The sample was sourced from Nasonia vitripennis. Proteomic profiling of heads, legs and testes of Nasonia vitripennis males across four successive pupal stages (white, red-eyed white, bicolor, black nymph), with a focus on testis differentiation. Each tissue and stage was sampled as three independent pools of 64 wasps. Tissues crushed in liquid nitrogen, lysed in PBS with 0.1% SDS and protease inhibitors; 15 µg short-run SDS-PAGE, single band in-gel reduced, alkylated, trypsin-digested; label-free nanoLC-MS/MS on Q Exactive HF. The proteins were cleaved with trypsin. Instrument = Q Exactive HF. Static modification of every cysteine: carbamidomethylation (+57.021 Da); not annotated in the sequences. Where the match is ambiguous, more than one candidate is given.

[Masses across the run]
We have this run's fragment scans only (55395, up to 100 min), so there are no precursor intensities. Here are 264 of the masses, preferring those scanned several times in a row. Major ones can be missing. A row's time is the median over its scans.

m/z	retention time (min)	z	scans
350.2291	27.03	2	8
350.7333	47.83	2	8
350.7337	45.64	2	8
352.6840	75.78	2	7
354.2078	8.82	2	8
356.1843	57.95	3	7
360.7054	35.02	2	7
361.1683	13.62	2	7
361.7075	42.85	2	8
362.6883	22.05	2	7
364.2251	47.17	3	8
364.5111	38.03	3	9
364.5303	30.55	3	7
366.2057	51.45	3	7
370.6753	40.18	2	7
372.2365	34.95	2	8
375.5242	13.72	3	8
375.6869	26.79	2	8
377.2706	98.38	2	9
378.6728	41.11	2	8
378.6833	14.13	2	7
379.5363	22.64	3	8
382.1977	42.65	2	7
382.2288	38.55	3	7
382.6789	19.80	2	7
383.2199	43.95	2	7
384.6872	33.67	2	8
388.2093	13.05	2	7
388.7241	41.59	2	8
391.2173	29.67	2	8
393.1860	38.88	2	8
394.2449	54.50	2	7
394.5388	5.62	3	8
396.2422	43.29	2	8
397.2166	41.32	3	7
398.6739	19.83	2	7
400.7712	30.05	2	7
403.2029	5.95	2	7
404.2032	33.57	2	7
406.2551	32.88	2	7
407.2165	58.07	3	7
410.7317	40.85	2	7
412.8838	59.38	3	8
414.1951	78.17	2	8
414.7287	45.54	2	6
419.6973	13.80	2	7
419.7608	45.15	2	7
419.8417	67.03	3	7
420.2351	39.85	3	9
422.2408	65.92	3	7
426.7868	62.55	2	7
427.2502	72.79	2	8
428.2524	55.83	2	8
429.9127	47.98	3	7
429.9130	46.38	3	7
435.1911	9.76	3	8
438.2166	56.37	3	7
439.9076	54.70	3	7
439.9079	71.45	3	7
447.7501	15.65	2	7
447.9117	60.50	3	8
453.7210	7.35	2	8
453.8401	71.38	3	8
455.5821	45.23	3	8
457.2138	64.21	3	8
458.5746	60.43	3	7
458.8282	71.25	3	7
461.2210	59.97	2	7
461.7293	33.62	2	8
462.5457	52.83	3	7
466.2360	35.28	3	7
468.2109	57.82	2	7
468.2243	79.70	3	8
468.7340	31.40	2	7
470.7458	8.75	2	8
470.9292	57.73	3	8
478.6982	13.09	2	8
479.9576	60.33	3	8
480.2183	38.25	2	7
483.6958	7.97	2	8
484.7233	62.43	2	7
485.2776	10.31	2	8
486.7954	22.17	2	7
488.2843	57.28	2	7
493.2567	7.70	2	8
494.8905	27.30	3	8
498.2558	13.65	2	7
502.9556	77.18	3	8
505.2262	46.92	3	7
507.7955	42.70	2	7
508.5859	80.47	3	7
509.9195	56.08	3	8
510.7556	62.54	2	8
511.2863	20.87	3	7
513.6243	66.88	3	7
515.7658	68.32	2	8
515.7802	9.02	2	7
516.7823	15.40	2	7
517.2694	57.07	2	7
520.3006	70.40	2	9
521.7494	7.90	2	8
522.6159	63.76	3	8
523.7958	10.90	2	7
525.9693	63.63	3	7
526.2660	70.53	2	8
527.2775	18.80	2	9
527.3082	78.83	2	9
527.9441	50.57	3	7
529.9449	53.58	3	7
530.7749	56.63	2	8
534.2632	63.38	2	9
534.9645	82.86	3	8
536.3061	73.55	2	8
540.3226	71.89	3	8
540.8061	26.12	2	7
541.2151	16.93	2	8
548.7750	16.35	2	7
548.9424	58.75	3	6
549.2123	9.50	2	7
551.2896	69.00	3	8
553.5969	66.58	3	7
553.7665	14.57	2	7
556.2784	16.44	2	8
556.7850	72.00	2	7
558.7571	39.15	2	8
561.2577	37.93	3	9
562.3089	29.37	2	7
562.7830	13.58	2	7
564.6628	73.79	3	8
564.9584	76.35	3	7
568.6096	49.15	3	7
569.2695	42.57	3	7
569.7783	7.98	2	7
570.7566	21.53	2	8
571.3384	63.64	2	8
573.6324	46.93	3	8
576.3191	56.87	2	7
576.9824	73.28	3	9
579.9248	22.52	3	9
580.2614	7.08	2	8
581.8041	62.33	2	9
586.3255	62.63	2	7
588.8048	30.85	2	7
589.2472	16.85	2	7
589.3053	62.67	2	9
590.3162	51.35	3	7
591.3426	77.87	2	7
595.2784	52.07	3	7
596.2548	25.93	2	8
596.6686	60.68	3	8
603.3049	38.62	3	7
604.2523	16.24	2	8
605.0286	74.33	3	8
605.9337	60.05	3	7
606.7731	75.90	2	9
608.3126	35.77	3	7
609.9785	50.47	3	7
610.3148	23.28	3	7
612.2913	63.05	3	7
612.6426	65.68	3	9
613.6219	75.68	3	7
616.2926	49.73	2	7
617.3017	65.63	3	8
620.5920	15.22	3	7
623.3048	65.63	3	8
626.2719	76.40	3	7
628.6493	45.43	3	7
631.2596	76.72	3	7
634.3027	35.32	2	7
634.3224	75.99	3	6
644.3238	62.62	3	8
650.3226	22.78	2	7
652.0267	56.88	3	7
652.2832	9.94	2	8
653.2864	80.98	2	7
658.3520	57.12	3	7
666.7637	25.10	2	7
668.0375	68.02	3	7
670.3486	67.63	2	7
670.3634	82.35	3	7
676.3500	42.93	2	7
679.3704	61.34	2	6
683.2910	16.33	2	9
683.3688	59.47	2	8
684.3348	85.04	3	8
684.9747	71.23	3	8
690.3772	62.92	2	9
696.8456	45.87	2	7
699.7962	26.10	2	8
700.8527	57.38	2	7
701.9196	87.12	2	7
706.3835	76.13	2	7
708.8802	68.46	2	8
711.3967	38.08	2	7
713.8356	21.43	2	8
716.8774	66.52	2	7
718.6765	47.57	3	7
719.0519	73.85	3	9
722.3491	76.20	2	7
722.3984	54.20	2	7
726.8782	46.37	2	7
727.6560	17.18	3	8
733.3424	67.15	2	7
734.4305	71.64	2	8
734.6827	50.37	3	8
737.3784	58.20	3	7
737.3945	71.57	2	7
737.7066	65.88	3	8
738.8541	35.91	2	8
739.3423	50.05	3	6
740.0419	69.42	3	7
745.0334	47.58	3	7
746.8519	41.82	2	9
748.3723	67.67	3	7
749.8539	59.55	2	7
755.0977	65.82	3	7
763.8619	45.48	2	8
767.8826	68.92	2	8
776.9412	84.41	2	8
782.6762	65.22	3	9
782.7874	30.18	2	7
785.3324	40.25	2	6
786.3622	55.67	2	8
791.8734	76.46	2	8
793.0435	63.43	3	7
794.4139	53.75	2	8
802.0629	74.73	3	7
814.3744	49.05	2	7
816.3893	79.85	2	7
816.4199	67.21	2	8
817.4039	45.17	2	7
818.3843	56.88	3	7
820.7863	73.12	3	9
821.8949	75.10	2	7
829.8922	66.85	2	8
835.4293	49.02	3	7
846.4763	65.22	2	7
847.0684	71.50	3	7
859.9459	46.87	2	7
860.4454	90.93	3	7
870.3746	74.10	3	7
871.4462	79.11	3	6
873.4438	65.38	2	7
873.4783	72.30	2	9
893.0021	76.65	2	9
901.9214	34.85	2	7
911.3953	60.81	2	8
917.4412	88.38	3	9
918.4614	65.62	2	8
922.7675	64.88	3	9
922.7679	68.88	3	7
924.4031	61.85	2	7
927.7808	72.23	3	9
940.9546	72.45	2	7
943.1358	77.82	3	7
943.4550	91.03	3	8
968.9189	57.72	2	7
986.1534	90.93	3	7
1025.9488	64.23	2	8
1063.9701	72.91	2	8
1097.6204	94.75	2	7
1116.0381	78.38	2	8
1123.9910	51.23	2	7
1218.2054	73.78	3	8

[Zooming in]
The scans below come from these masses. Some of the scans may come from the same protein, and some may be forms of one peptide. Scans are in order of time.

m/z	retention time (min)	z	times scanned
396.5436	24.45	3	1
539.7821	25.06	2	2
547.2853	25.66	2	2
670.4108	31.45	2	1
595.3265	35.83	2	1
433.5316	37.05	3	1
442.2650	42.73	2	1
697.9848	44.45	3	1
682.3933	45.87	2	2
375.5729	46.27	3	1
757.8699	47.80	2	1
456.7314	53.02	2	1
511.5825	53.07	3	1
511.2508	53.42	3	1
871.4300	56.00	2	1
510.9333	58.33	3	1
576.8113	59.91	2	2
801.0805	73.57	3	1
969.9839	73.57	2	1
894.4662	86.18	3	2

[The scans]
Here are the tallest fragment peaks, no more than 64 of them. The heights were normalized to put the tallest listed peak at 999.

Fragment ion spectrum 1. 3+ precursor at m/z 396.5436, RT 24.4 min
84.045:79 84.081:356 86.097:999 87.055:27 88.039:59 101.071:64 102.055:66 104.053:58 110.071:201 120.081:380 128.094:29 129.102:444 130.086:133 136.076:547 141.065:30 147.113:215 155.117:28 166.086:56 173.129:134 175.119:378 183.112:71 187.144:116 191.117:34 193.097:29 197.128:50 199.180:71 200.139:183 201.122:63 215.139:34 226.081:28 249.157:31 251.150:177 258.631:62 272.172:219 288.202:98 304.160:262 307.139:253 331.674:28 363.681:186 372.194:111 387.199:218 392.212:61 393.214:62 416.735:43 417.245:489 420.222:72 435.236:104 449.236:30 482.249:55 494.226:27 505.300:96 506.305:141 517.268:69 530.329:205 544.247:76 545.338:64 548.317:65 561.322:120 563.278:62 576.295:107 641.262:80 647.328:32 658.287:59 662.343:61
What each peak is:
y1 +R 175.119
y2 +E 304.160
y3 +L 417.245
y4 +L 530.329
b4 544.247
b5 +N 658.287
y8-17(2+) 517.268
b5-17 641.262
imm E-18 84.045
imm K-17 84.081
imm L/I 86.097
imm N 87.055
imm D 88.039
imm E 102.055
imm H 110.071
imm Y 136.076
Proposed peptides: {"HKDYNLLER": "70%", "another sequence or form": "30%"}
Source protein: Protein deacetylase HDAC6 (A0A7M7QFI6), if the peptide is right

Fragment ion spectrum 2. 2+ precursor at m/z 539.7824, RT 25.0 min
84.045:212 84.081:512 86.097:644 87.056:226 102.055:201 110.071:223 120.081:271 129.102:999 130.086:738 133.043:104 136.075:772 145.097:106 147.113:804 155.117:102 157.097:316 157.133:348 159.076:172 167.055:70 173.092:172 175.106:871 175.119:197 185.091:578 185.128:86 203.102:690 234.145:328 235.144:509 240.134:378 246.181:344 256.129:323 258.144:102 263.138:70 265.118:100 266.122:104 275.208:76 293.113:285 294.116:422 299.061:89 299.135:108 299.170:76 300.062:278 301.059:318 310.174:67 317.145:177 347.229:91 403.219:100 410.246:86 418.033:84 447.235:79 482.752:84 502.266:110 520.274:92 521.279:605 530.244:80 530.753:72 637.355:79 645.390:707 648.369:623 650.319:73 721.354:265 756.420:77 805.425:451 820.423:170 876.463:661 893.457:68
What each peak is:
y1 +K 147.113
y2 +S 234.145
y3 +I 347.229
y7 645.390
y8 +C 805.425
y8(2+) 403.219
y9 +A 876.463
b2 +TT 203.102
y1-18 129.102
y1-17 130.086
b2-18 185.091
b3-18 256.129
a2 175.106
int. GGAL 299.170
imm K-17 84.081
imm L/I 86.097
imm C(cam) 133.043
Proposed peptides: {"TTACGGALISK": "99%"}
Source protein: CLIP domain-containing serine protease (100114471, A0A7M6UD36)
Likely interfering peptide: GTVVAVM[Oxidation]AEGK, 2+, precursor 539.29. Ions: b2 159.076, b3 258.144, y6 650.319, y7 721.354, y8 820.423

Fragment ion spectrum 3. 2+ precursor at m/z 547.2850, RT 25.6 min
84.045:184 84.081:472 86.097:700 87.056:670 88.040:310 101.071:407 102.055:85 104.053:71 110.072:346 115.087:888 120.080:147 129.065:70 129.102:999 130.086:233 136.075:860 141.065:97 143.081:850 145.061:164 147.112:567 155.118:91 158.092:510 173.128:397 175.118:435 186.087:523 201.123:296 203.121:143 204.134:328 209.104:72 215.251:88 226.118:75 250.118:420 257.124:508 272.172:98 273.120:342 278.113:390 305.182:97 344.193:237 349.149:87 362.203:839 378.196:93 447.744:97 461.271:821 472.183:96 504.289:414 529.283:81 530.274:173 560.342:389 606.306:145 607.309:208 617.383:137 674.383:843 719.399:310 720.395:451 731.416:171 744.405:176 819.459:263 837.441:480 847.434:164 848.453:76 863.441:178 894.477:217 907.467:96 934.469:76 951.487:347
What each peak is:
y1 +K 147.112
y2 +G 204.134
y3 +T 305.182
y4 +G 362.203
y5 +V 461.271
y6 +V 560.342
y7 +N 674.383
y8 +Y 837.441
y9 +N 951.487
b2 +AA 143.081
b3 +N 257.124
y1-18 129.102
y1-17 130.086
y4-18 344.193
y9-17 934.469
a2 115.087
int. AN-28 158.092
int. AN 186.087
int. NY-28 250.118
int. NY 278.113
int. ANY 349.149
imm K-17 84.081
imm N 87.056
imm Y 136.075
Proposed peptides: {"AANYNVVGTGK": "99%"}
Source protein: Protein deacetylase HDAC6 (A0A7M7QFI6)

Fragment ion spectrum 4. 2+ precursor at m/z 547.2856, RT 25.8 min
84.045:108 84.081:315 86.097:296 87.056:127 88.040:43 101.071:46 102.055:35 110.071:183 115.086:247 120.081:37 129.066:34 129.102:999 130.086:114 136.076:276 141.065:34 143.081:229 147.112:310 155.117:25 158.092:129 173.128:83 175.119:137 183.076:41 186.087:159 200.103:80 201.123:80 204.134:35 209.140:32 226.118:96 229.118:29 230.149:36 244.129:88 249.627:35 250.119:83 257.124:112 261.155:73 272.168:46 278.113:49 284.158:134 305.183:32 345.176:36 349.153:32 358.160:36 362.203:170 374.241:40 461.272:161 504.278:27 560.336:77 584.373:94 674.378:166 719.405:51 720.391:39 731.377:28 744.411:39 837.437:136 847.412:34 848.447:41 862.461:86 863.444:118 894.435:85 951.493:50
The same precursor as scan 3 and at about the same time. Shared peaks include scan 3's y2, y3, y4, y5, y6, y7, y8 and y9.
What each peak is:
y1 +K 147.112
y2 +G 204.134
y3 +T 305.183
y4 +G 362.203
y5 +V 461.272
y6 +V 560.336
y7 +N 674.378
y8 +Y 837.437
y9 +N 951.493
b2 +AA 143.081
b3 +N 257.124
y1-18 129.102
y1-17 130.086
y4-17 345.176
a2 115.086
int. ANY 349.153
imm K-17 84.081
imm N 87.056
imm Y 136.076
Proposed peptides: {"AANYNVVGTGK": "99%"}
Source protein: Protein deacetylase HDAC6 (A0A7M7QFI6)

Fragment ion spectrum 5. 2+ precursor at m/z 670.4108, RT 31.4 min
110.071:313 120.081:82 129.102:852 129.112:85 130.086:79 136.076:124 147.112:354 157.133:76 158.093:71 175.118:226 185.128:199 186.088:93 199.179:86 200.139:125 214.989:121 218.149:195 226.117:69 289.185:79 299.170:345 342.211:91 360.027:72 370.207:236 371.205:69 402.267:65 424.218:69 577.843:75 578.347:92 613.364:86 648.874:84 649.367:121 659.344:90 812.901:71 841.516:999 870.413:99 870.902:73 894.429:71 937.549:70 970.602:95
What each peak is:
y1 +K 147.112
y2 +A 218.149
y3 +A 289.185
y4 +L 402.267
y9 841.516
y12(2+) +NAK 577.843
y13(2+) +A 613.364
b2 +IA 185.128
b3 +N 299.170
b4 +A 370.207
b10 937.549
y1-18 129.102
y1-17 130.086
y2-18 200.139
a2 157.133
a4 342.211
int. AN-28 158.093
int. AN 186.088
y12(2+) isotope 578.347
Proposed peptides: {"IANAKPSAAILAAK via the M+1 peak": "99%"}
Source protein: Protein deacetylase HDAC6 (A0A7M7QFI6)

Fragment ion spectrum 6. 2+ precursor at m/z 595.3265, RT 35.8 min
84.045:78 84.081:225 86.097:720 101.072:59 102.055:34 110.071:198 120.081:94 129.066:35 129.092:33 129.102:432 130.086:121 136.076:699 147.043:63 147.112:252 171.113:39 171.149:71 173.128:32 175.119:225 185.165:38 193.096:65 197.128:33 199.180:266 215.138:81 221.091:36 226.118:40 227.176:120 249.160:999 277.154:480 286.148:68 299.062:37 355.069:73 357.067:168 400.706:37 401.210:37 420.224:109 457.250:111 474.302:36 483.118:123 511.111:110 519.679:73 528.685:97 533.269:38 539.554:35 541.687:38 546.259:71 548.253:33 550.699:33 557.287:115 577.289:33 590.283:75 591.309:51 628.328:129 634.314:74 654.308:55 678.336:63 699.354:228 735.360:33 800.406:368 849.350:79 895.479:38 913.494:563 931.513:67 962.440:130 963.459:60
What each peak is:
y1 +K 147.112
y3 +CL 420.224
y4 +H 557.287
y5 +A 628.328
y6 +A 699.354
y7 +T 800.406
y7(2+) 400.706
y8 +L 913.494
y8(2+) 457.250
b2 +YI 277.154
y1-18 129.102
y1-17 130.086
y8-18 895.479
a2 249.160
int. LT-18 197.128
int. IL-28 199.180
int. LT 215.138
int. IL 227.176
imm K-17 84.081
imm L/I 86.097
imm H 110.071
imm Y 136.076
y7(2+) isotope 401.210
Proposed peptides: {"YILTAAHCLK": "99%"}
Source protein: CLIP domain-containing serine protease (100114471, A0A7M6UD36)

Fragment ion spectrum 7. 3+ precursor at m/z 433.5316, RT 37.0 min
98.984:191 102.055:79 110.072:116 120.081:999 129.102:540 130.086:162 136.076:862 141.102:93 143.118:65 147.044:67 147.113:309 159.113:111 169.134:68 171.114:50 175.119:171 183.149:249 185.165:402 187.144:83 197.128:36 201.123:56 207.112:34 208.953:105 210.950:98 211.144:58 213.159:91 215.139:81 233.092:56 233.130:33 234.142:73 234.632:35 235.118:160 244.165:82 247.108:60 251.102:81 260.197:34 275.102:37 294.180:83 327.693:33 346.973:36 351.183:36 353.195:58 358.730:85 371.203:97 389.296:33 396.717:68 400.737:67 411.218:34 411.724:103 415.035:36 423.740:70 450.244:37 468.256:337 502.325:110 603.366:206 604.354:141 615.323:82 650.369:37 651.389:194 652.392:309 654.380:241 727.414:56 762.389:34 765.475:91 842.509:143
What each peak is:
y1 +K 147.113
y2 +S 234.142
y3 +H 371.203
y4 +P 468.256
y4(2+) 234.632
y5 +F 615.323
y6 +F 762.389
y1-18 129.102
y1-17 130.086
y3-18 353.195
y4-18 450.244
a2 251.102
imm H 110.072
imm F 120.081
imm Y 136.076
Proposed peptides: {"YDNGSFFPHSK": "99%"}
Source protein: Protein deacetylase HDAC6 (A0A7M7QFI6)

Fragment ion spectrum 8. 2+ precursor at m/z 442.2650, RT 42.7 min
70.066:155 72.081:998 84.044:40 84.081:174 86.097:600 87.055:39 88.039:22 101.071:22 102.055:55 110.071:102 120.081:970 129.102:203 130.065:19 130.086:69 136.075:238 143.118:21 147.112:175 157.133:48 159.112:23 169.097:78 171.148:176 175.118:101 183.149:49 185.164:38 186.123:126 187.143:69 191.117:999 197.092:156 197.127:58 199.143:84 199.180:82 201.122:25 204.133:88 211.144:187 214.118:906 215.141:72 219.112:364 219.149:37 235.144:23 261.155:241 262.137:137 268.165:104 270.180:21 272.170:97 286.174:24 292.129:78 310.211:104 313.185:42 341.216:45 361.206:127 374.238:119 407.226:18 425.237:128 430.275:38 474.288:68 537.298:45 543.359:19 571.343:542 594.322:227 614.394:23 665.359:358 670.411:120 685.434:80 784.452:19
What each peak is:
y1 +K 147.112
y2 +D 262.137
y3 +V 361.206
y4 +L 474.288
y5 +P 571.343
y5(2+) 286.174
y6 +V 670.411
y7 +N 784.452
b2 +VN 214.118
b3 +V 313.185
y1-18 129.102
y1-17 130.086
b2-17 197.092
a2 186.123
int. PL-28 183.149
int. VP 197.127
int. PL 211.144
int. VPL 310.211
int. PLVD 425.237
imm P 70.066
imm V 72.081
imm K-17 84.081
imm L/I 86.097
imm N 87.055
imm D 88.039
Proposed peptides: {"VNVPLVDK": "99%"}
Source protein: CLIP domain-containing serine protease (100114471, A0A7M6UD36)
Likely interfering peptide: VVAAIGVVR, 2+, precursor 442.29. Ions: y1 175.118, b2 199.143, b3 270.180, b4 341.216, y4 430.275, y5 543.359, y6 614.394, y7 685.434

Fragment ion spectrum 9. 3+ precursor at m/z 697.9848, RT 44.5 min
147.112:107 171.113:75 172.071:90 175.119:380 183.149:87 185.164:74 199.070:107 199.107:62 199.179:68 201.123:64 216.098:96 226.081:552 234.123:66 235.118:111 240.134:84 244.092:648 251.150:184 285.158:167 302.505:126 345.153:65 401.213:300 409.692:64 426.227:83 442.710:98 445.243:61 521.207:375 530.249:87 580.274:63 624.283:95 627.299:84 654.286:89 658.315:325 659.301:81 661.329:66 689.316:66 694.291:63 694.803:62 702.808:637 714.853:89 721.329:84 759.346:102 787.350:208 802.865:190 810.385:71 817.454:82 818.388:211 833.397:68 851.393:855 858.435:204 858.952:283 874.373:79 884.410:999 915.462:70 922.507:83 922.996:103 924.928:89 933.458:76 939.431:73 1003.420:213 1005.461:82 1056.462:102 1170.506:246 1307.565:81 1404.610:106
What each peak is:
y1 +R 175.119
y3 +PE 401.213
y4 +E 530.249
y5 +Q 658.315
y6 +E 787.350
y7 +P 884.410
y7(2+) 442.710
y9 +GD 1056.462
y10 +N 1170.506
y11 +H 1307.565
y11(2+) 654.286
y12 +P 1404.610
y12(2+) 702.808
y13(2+) +L 759.346
y14(2+) +S 802.865
y15(2+) +P 851.393
y16(2+) +F 924.928
b2 +EN 244.092
y12-17(2+) 694.291
b2-18 226.081
a2 216.098
int. NG 172.071
int. SL 201.123
int. PH 235.118
int. FPSL 445.243
int. PHNGD 521.207
Proposed peptides: {"ENFPSLPHNGDPEQEPER": "99%"}
Source protein: Protein deacetylase HDAC6 (A0A7M7QFI6)

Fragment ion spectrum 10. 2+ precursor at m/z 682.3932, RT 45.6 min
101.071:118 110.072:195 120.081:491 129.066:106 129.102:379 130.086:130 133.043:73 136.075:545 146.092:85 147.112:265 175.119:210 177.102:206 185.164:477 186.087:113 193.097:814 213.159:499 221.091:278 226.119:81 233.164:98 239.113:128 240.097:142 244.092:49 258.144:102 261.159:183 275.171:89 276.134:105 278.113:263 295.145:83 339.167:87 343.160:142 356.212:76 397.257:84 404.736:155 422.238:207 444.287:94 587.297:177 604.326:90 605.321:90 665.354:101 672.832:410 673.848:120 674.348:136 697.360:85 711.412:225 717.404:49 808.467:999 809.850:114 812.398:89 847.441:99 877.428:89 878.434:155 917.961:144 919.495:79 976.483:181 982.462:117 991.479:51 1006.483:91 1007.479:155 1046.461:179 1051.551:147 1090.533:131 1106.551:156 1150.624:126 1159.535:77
What each peak is: no ion series assigned
Proposed peptides: no reliable match
Several fragments fit a peptide of similar m/z: GYGFGGGAGCLSM[Oxidation]DQGDHLK, 3+, precursor 681.63. Ions: y1 147.112, b2 221.091, b3 278.113, y3 397.257, y6 697.360, y9 1046.461, y10 1159.535

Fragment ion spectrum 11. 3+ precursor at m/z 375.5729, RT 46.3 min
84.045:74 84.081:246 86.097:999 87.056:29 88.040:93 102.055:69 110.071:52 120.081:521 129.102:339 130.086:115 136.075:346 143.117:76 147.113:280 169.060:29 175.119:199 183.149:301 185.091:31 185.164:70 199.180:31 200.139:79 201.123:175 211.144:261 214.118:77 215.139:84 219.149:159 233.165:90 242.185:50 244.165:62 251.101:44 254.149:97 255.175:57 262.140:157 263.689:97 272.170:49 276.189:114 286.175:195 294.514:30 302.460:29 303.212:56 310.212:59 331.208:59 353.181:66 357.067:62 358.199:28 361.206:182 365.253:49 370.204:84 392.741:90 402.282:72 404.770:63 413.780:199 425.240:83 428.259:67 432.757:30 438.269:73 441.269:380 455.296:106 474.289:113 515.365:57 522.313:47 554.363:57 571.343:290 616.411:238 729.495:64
Compared with scan 8, this peptide measures about 241.18 Da heavier. Recurring here: that scan's y1, y2, y3, y4, y5 and y5(2+). Shifted by that mass: that scan's b2 to 455.296 (b4 here), b3 to 554.363 (b5 here).
What each peak is:
y1 +K 147.113
y2 +D 262.140
y3 +V 361.206
y4 +L 474.289
y5 +P 571.343
y5(2+) 286.175
b2 +LK 242.185
b4 +VN 455.296
b5 +V 554.363
y1-18 129.102
y1-17 130.086
b4-17 438.269
b4-18(2+) 219.149
int. VPL 310.212
int. PLVD 425.240
imm K-17 84.081
imm L/I 86.097
imm N 87.056
imm D 88.040
Proposed peptides: {"LKVNVPLVDK": "99%"}
Source protein: CLIP domain-containing serine protease (100114471, A0A7M6UD36)
Likely interfering peptide: EGIPLTIVKR, 3+, precursor 375.90. Ions: y1 175.119, y2 303.212, y3 402.282, y4 515.365, y5 616.411, y6 729.495

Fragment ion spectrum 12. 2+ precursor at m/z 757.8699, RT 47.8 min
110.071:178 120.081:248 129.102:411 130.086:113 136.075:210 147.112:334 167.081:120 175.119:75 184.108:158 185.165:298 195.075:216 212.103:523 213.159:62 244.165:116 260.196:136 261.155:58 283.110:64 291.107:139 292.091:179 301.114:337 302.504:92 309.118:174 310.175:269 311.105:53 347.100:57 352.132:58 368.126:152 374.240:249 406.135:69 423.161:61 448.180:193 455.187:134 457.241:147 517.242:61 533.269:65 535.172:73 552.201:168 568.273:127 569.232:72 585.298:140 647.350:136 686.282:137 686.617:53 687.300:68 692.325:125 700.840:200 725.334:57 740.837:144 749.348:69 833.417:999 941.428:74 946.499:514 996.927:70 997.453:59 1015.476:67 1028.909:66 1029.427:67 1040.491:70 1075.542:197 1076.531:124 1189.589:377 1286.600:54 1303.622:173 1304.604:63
What each peak is:
y1 +K 147.112
y2 +L 260.196
y3 +N 374.240
y5 +CI 647.350
y7 +GE 833.417
y8 +I 946.499
y9 +E 1075.542
y10 +N 1189.589
y11 +N 1303.622
y12(2+) +P 700.840
b2 +NP 212.103
b5 +NNE 569.232
y1-18 129.102
y1-17 130.086
y11-17 1286.600
y12-17(2+) 692.325
b2-17 195.075
b3-17 309.118
b4-17 423.161
b5-17 552.201
a2 184.108
precursor-17(2+) 749.348
int. GEC 347.100
int. PNNE 455.187
int. PNNEI 568.273
Proposed peptides: {"NPNNEIGECINLK": "99%"}
Source protein: CLIP domain-containing serine protease (100114471, A0A7M6UD36)

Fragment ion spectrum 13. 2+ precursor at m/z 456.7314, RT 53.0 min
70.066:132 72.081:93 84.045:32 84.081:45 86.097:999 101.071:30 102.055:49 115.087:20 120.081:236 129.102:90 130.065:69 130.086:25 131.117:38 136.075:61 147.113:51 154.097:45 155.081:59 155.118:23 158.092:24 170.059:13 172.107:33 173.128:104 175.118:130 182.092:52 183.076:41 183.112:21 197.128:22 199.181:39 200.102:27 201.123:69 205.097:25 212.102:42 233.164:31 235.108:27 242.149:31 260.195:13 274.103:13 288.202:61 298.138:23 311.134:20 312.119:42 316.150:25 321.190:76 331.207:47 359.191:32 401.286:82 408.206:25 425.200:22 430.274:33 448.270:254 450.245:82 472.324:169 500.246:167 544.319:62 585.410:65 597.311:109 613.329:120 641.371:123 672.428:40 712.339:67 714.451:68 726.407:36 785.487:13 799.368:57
What each peak is:
y1 +R 175.118
y4 +GFA 450.245
y5 +F 597.311
y6 +D 712.339
y7 +S 799.368
b2 +LS 201.123
b3 +D 316.150
y1-17 158.092
b2-18 183.112
b3-18 298.138
a2 173.128
int. FG 205.097
imm L/I 86.097
imm F 120.081
Proposed peptides: {"LSDFGFAR": "99%"}
Source protein: Protein kinase domain-containing protein (100119379, A0A7M7LJ92)
Likely interfering peptide: QAELALLR, 2+, precursor 457.28. Ions: b2 200.102, y2 288.202, y3 401.286, y4 472.324, y5 585.410, y6 714.451, y7 785.487

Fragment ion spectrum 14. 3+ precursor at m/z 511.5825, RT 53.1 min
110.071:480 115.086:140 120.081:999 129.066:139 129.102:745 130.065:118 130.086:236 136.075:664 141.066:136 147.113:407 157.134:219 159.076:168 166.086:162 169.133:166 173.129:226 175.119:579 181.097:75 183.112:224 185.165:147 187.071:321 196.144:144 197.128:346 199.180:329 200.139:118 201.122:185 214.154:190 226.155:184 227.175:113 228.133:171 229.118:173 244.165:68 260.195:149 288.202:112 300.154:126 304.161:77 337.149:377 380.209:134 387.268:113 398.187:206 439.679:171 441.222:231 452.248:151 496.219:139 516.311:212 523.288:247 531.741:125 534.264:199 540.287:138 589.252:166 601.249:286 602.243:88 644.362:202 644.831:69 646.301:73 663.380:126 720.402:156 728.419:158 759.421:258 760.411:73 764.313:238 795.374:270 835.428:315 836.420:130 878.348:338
What each peak is:
y1 +R 175.119
y2 +E 304.161
y3 +H 441.222
y4 +C 601.249
y5 +Y 764.313
y6 +N 878.348
y6(2+) 439.679
y7(2+) +L 496.219
y8(2+) +A 531.741
y9(2+) +D 589.252
b4-18 452.248
b5-18 523.288
a2 214.154
int. LDA 300.154
imm H 110.071
imm Y 136.075
Proposed peptides: {"QLLDALNYCHER via the M+1 peak": "99%"}
Source protein: Protein kinase domain-containing protein (100119379, A0A7M7LJ92)

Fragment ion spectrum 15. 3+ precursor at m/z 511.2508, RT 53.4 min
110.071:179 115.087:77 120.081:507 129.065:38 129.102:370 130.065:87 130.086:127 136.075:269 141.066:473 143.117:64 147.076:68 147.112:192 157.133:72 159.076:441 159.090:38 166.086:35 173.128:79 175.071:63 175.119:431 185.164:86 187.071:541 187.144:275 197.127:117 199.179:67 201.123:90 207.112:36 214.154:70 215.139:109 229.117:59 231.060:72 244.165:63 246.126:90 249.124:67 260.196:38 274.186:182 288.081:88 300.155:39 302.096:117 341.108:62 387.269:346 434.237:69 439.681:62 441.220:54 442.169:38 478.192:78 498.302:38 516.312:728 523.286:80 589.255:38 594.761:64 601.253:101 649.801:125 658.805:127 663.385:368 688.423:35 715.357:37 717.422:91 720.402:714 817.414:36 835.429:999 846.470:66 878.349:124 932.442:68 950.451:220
What each peak is:
y1 +R 175.119
y3 +HE 441.220
y4 +C 601.253
y6 +NY 878.349
y6(2+) 439.681
y9(2+) +DAL 589.255
b5-18 523.286
a2 214.154
imm H 110.071
imm Y 136.075
Proposed peptides: {"QLLDALNYCHER": "90%"}
Source protein: Protein kinase domain-containing protein (100119379, A0A7M7LJ92)

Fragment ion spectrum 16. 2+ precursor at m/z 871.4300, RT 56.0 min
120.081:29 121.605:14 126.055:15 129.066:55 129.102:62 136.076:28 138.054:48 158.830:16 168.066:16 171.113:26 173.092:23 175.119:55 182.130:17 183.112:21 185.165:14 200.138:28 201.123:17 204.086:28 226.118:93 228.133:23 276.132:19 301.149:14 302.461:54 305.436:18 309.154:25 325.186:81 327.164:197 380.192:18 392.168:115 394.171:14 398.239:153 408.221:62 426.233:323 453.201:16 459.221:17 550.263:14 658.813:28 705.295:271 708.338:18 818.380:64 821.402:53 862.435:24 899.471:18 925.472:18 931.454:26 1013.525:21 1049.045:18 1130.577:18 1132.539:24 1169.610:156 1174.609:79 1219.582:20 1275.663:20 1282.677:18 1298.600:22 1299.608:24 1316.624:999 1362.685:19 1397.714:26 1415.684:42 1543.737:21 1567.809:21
What each peak is:
y1 +R 175.119
y3 +CG 392.168
y6 +PTD 705.295
y7 +L 818.380
y8 +L 931.454
y10 +SN 1132.539
y11 +S 1219.582
y12 +P 1316.624
y12(2+) 658.813
y13 +V 1415.684
y13(2+) 708.338
y14 +Q 1543.737
b3 +TPQ 327.164
b4 +V 426.233
y12-18 1298.600
y12-17 1299.608
b3-18 309.154
b4-18 408.221
a2 171.113
a4 398.239
precursor-18(2+) 862.435
int. QV-28 200.138
int. PQ 226.118
int. QV 228.133
int. PQV 325.186
Proposed peptides: {"TPQVPSSNLLPTDCGR": "99%"}
Source protein: CLIP domain-containing serine protease (100114471, A0A7M6UD36)

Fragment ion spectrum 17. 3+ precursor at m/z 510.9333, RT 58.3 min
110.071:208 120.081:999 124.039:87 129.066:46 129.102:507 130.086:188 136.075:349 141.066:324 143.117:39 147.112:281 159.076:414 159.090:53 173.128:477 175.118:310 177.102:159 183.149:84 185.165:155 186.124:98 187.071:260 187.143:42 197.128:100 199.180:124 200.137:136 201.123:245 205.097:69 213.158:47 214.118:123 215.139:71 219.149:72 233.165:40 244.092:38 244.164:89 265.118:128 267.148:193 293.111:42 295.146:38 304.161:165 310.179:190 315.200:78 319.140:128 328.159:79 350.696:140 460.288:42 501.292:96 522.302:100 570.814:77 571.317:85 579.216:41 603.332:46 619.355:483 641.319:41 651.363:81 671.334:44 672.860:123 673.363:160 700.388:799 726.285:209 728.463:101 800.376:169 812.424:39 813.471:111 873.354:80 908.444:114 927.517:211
What each peak is:
y1 +R 175.118
y4 +WNK 603.332
y5 +P 700.388
y5(2+) 350.696
y6 +I 813.471
y7 +N 927.517
y9(2+) +NV 570.814
y11(2+) +GF 672.860
b2 +GE 187.071
b3 +G 244.092
a2 159.076
int. GFN 319.140
int. NVN 328.159
imm F 120.081
imm W 159.090
y9(2+) isotope 571.317
y11(2+) isotope 673.363
Proposed peptides: {"GEGFNVNIPWNKR": "99%"}
Source protein: Protein deacetylase HDAC6 (A0A7M7QFI6)

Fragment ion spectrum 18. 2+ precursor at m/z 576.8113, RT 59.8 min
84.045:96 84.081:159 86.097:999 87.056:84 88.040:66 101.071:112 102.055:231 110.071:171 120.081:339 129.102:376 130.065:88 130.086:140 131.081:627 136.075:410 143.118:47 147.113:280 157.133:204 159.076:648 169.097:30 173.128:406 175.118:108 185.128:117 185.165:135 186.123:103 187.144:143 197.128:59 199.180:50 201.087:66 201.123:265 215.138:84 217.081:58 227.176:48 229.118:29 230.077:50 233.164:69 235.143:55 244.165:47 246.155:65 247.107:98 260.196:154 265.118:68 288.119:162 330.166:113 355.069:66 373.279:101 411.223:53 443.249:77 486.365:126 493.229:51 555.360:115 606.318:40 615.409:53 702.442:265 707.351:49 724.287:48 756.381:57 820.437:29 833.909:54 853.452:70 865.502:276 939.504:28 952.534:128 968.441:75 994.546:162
What each peak is:
y1 +K 147.113
y2 +L 260.196
y3 +L 373.279
y4 +L 486.365
y5 +E 615.409
y6 +S 702.442
y7 +Y 865.502
y8 +E 994.546
b2 +SA 159.076
b3 +E 288.119
y1-18 129.102
y1-17 130.086
a2 131.081
int. LL-28 199.180
int. AE 201.087
int. SE 217.081
int. LL 227.176
int. SEL 330.166
int. SELL 443.249
int. YSEL 493.229
imm E-18 84.045
imm K-17 84.081
imm L/I 86.097
imm E 102.055
imm Y 136.075
Proposed peptides: {"SAEYSELLLK": "99%"}
Source protein: Protein deacetylase HDAC6 (A0A7M7QFI6)

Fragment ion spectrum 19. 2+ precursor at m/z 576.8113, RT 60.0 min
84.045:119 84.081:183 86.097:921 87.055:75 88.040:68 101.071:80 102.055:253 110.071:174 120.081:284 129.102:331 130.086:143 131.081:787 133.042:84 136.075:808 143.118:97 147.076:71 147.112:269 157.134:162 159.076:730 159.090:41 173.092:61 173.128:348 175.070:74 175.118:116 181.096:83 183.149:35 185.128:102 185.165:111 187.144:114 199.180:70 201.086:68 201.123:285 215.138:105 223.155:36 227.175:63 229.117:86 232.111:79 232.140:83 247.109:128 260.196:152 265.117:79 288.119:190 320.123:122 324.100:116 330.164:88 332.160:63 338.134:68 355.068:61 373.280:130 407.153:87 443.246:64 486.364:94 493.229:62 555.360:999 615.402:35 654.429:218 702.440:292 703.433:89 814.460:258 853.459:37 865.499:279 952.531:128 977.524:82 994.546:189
Same precursor as scan 18 and at about the same time. Shared peaks include that scan's y1, y2, y3, y4, y5, y6, y7 and y8.
What each peak is:
y1 +K 147.112
y2 +L 260.196
y3 +L 373.280
y4 +L 486.364
y5 +E 615.402
y6 +S 702.440
y7 +Y 865.499
y8 +E 994.546
b2 +SA 159.076
b3 +E 288.119
y1-18 129.102
y1-17 130.086
y8-17 977.524
a2 131.081
int. AE-28 173.092
int. LL-28 199.180
int. AE 201.086
int. LL 227.175
int. SEL 330.164
int. SELL 443.246
int. YSEL 493.229
imm E-18 84.045
imm K-17 84.081
imm L/I 86.097
imm E 102.055
imm Y 136.075
Proposed peptides: {"SAEYSELLLK": "99%"}
Source protein: Protein deacetylase HDAC6 (A0A7M7QFI6)
Likely interfering peptide: SSYCVPILGR, 2+, precursor 576.30. Ions: b2 175.070, y1 175.118, y2 232.140, b3 338.134, y5 555.360, y6 654.429, y7 814.460

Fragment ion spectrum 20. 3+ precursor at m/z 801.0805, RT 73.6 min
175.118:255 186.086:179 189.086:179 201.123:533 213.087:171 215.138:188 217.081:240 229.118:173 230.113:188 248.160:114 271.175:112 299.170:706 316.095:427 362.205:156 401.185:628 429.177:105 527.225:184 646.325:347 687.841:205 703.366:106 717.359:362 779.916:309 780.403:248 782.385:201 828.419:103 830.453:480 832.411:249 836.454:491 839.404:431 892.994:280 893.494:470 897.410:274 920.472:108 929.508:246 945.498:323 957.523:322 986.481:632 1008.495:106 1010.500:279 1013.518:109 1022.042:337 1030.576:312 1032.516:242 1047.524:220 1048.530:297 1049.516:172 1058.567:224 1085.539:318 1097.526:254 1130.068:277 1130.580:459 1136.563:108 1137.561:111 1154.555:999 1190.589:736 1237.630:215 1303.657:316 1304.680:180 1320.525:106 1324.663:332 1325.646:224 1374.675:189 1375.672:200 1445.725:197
What each peak is:
y7 893.494
y10 +TQD 1237.630
y11 +H 1374.675
y11(2+) 687.841
y12 +A 1445.725
y13(2+) +L 779.916
y14(2+) +L 836.454
y15(2+) +I 892.994
y16(2+) +E 957.523
y17(2+) +E 1022.042
y19(2+) +SE 1130.068
b3 +AAS 230.113
y17-17(2+) 1013.518
b13-18 1375.672
y19(2+) isotope 1130.580
Proposed peptides: {"AASEEEILLAHTQDYLDNIKK": "99%"}
Source protein: Protein deacetylase HDAC6 (A0A7M7QFI6)

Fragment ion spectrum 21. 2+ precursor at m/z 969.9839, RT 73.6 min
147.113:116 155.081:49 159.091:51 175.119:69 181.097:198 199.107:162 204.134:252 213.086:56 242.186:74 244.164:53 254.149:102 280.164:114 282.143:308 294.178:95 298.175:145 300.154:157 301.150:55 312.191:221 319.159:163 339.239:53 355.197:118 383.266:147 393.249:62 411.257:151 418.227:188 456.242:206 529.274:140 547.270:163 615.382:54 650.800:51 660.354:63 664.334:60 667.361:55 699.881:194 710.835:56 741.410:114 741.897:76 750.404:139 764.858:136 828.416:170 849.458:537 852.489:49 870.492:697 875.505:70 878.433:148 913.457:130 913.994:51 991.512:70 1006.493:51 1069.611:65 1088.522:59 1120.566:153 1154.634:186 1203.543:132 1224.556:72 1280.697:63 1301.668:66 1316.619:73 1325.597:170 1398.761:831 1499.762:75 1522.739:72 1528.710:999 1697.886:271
What each peak is:
y1 +R 175.119
y5 615.382
y9 1088.522
y10 +D 1203.543
y11 +I 1316.619
y13 +PD 1528.710
y13(2+) 764.858
y16(2+) +PTV 913.457
b3 +IPT 312.191
b4 +V 411.257
b3-18 294.178
b4-18 393.249
a4 383.266
int. PTV-18 280.164
int. PTV 298.175
Proposed peptides: {"IPTVPDIDDNEDVIVER": "99%"}
Source protein: Uncharacterized protein (A0A7M7QXD9)
Likely interfering peptide: IKPTTPFGQVPILEVDGK, 2+, precursor 970.05. Ions: y1 147.113, y2 204.134, b2 242.186, y3 319.159, b3 339.239, y4 418.227, y5 547.270, y6 660.354, y8 870.492, y11 1154.634, y13 1398.761

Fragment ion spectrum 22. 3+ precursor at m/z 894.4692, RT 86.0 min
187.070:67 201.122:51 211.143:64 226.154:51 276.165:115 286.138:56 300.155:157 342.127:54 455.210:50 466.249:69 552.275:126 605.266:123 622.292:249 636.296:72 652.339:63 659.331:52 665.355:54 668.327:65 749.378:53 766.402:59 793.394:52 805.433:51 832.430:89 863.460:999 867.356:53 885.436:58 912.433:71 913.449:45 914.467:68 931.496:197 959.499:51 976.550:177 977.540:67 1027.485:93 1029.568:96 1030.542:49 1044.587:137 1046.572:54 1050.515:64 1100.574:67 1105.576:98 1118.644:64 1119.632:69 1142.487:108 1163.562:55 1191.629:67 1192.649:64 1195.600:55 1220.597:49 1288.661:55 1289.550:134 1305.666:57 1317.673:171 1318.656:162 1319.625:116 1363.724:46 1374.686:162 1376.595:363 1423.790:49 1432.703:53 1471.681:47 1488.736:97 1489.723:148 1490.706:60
What each peak is:
y2 +TR 276.165
y4 +FE 552.275
y5 +I 665.355
y6 +T 766.402
y7 +P 863.460
y8 +L 976.550
y9 +E 1105.576
y10 +D 1220.597
y11 +P 1317.673
y11(2+) 659.331
y12 +G 1374.686
y13 +N 1488.736
y18(2+) 1029.568
b5 622.292
b7 +PI 832.430
b8 +V 931.496
b8(2+) 466.249
b9 +L 1044.587
b10 +F 1191.629
y6-17 749.378
y13-17 1471.681
b5-17 605.266
b8-17 914.467
b11-17 1288.661
int. LP 211.143
int. PDE 342.127
int. PDEL 455.210
Proposed peptides: {"QDQHLPIVLFNGPDELPTIFETR via the M+2 peak": "95%"}
Source protein: Protein deacetylase HDAC6 (A0A7M7QFI6)

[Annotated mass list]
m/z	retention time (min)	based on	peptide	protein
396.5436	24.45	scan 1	HKDYNLLER (uncertain)	Protein deacetylase HDAC6 (A0A7M7QFI6), if the peptide is right
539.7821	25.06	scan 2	TTACGGALISK	CLIP domain-containing serine protease (A0A7M6UD36)
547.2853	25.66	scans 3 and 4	AANYNVVGTGK	Protein deacetylase HDAC6 (A0A7M7QFI6)
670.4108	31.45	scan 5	IANAKPSAAILAAK via the M+1 peak	Protein deacetylase HDAC6 (A0A7M7QFI6)
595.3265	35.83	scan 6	YILTAAHCLK	CLIP domain-containing serine protease (A0A7M6UD36)
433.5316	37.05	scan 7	YDNGSFFPHSK	Protein deacetylase HDAC6 (A0A7M7QFI6)
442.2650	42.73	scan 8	VNVPLVDK	CLIP domain-containing serine protease (A0A7M6UD36)
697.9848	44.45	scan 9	ENFPSLPHNGDPEQEPER	Protein deacetylase HDAC6 (A0A7M7QFI6)
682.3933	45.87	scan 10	no label	-
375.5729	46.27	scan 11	LKVNVPLVDK	CLIP domain-containing serine protease (A0A7M6UD36)
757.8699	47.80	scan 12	NPNNEIGECINLK	CLIP domain-containing serine protease (A0A7M6UD36)
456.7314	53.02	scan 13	LSDFGFAR	Protein kinase domain-containing protein (A0A7M7LJ92)
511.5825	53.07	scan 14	QLLDALNYCHER via the M+1 peak	Protein kinase domain-containing protein (A0A7M7LJ92)
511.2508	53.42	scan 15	QLLDALNYCHER	Protein kinase domain-containing protein (A0A7M7LJ92)
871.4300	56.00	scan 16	TPQVPSSNLLPTDCGR	CLIP domain-containing serine protease (A0A7M6UD36)
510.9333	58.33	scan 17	GEGFNVNIPWNKR	Protein deacetylase HDAC6 (A0A7M7QFI6)
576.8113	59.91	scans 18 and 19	SAEYSELLLK	Protein deacetylase HDAC6 (A0A7M7QFI6)
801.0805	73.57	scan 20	AASEEEILLAHTQDYLDNIKK	Protein deacetylase HDAC6 (A0A7M7QFI6)
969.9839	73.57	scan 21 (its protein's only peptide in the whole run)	IPTVPDIDDNEDVIVER	Uncharacterized protein (A0A7M7QXD9) (rests on one peptide)
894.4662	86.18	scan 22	QDQHLPIVLFNGPDELPTIFETR via the M+2 peak	Protein deacetylase HDAC6 (A0A7M7QFI6)

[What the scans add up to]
- Scans 2, 6, 8, 11, 12 and 16: 6 peptides of CLIP domain-containing serine protease (100114471, A0A7M6UD36). These scans cover residues 30-42, 105-120, 152-162, 164-173 and 286-295 of its 384 residues.
- Scans 3, 4, 5, 7, 9, 17, 18, 19, 20 and 22: 8 peptides of Protein deacetylase HDAC6 (A0A7M7QFI6). These scans cover residues 109-122, 208-217, 530-552, 635-655, 778-812 and 968-985 of its 1186 residues. Scan 1 may belong here too.
- Scans 13, 14 and 15: 2 peptides of Protein kinase domain-containing protein (100119379, A0A7M7LJ92). These scans cover residues 143-154 and 176-183 of its 347 residues.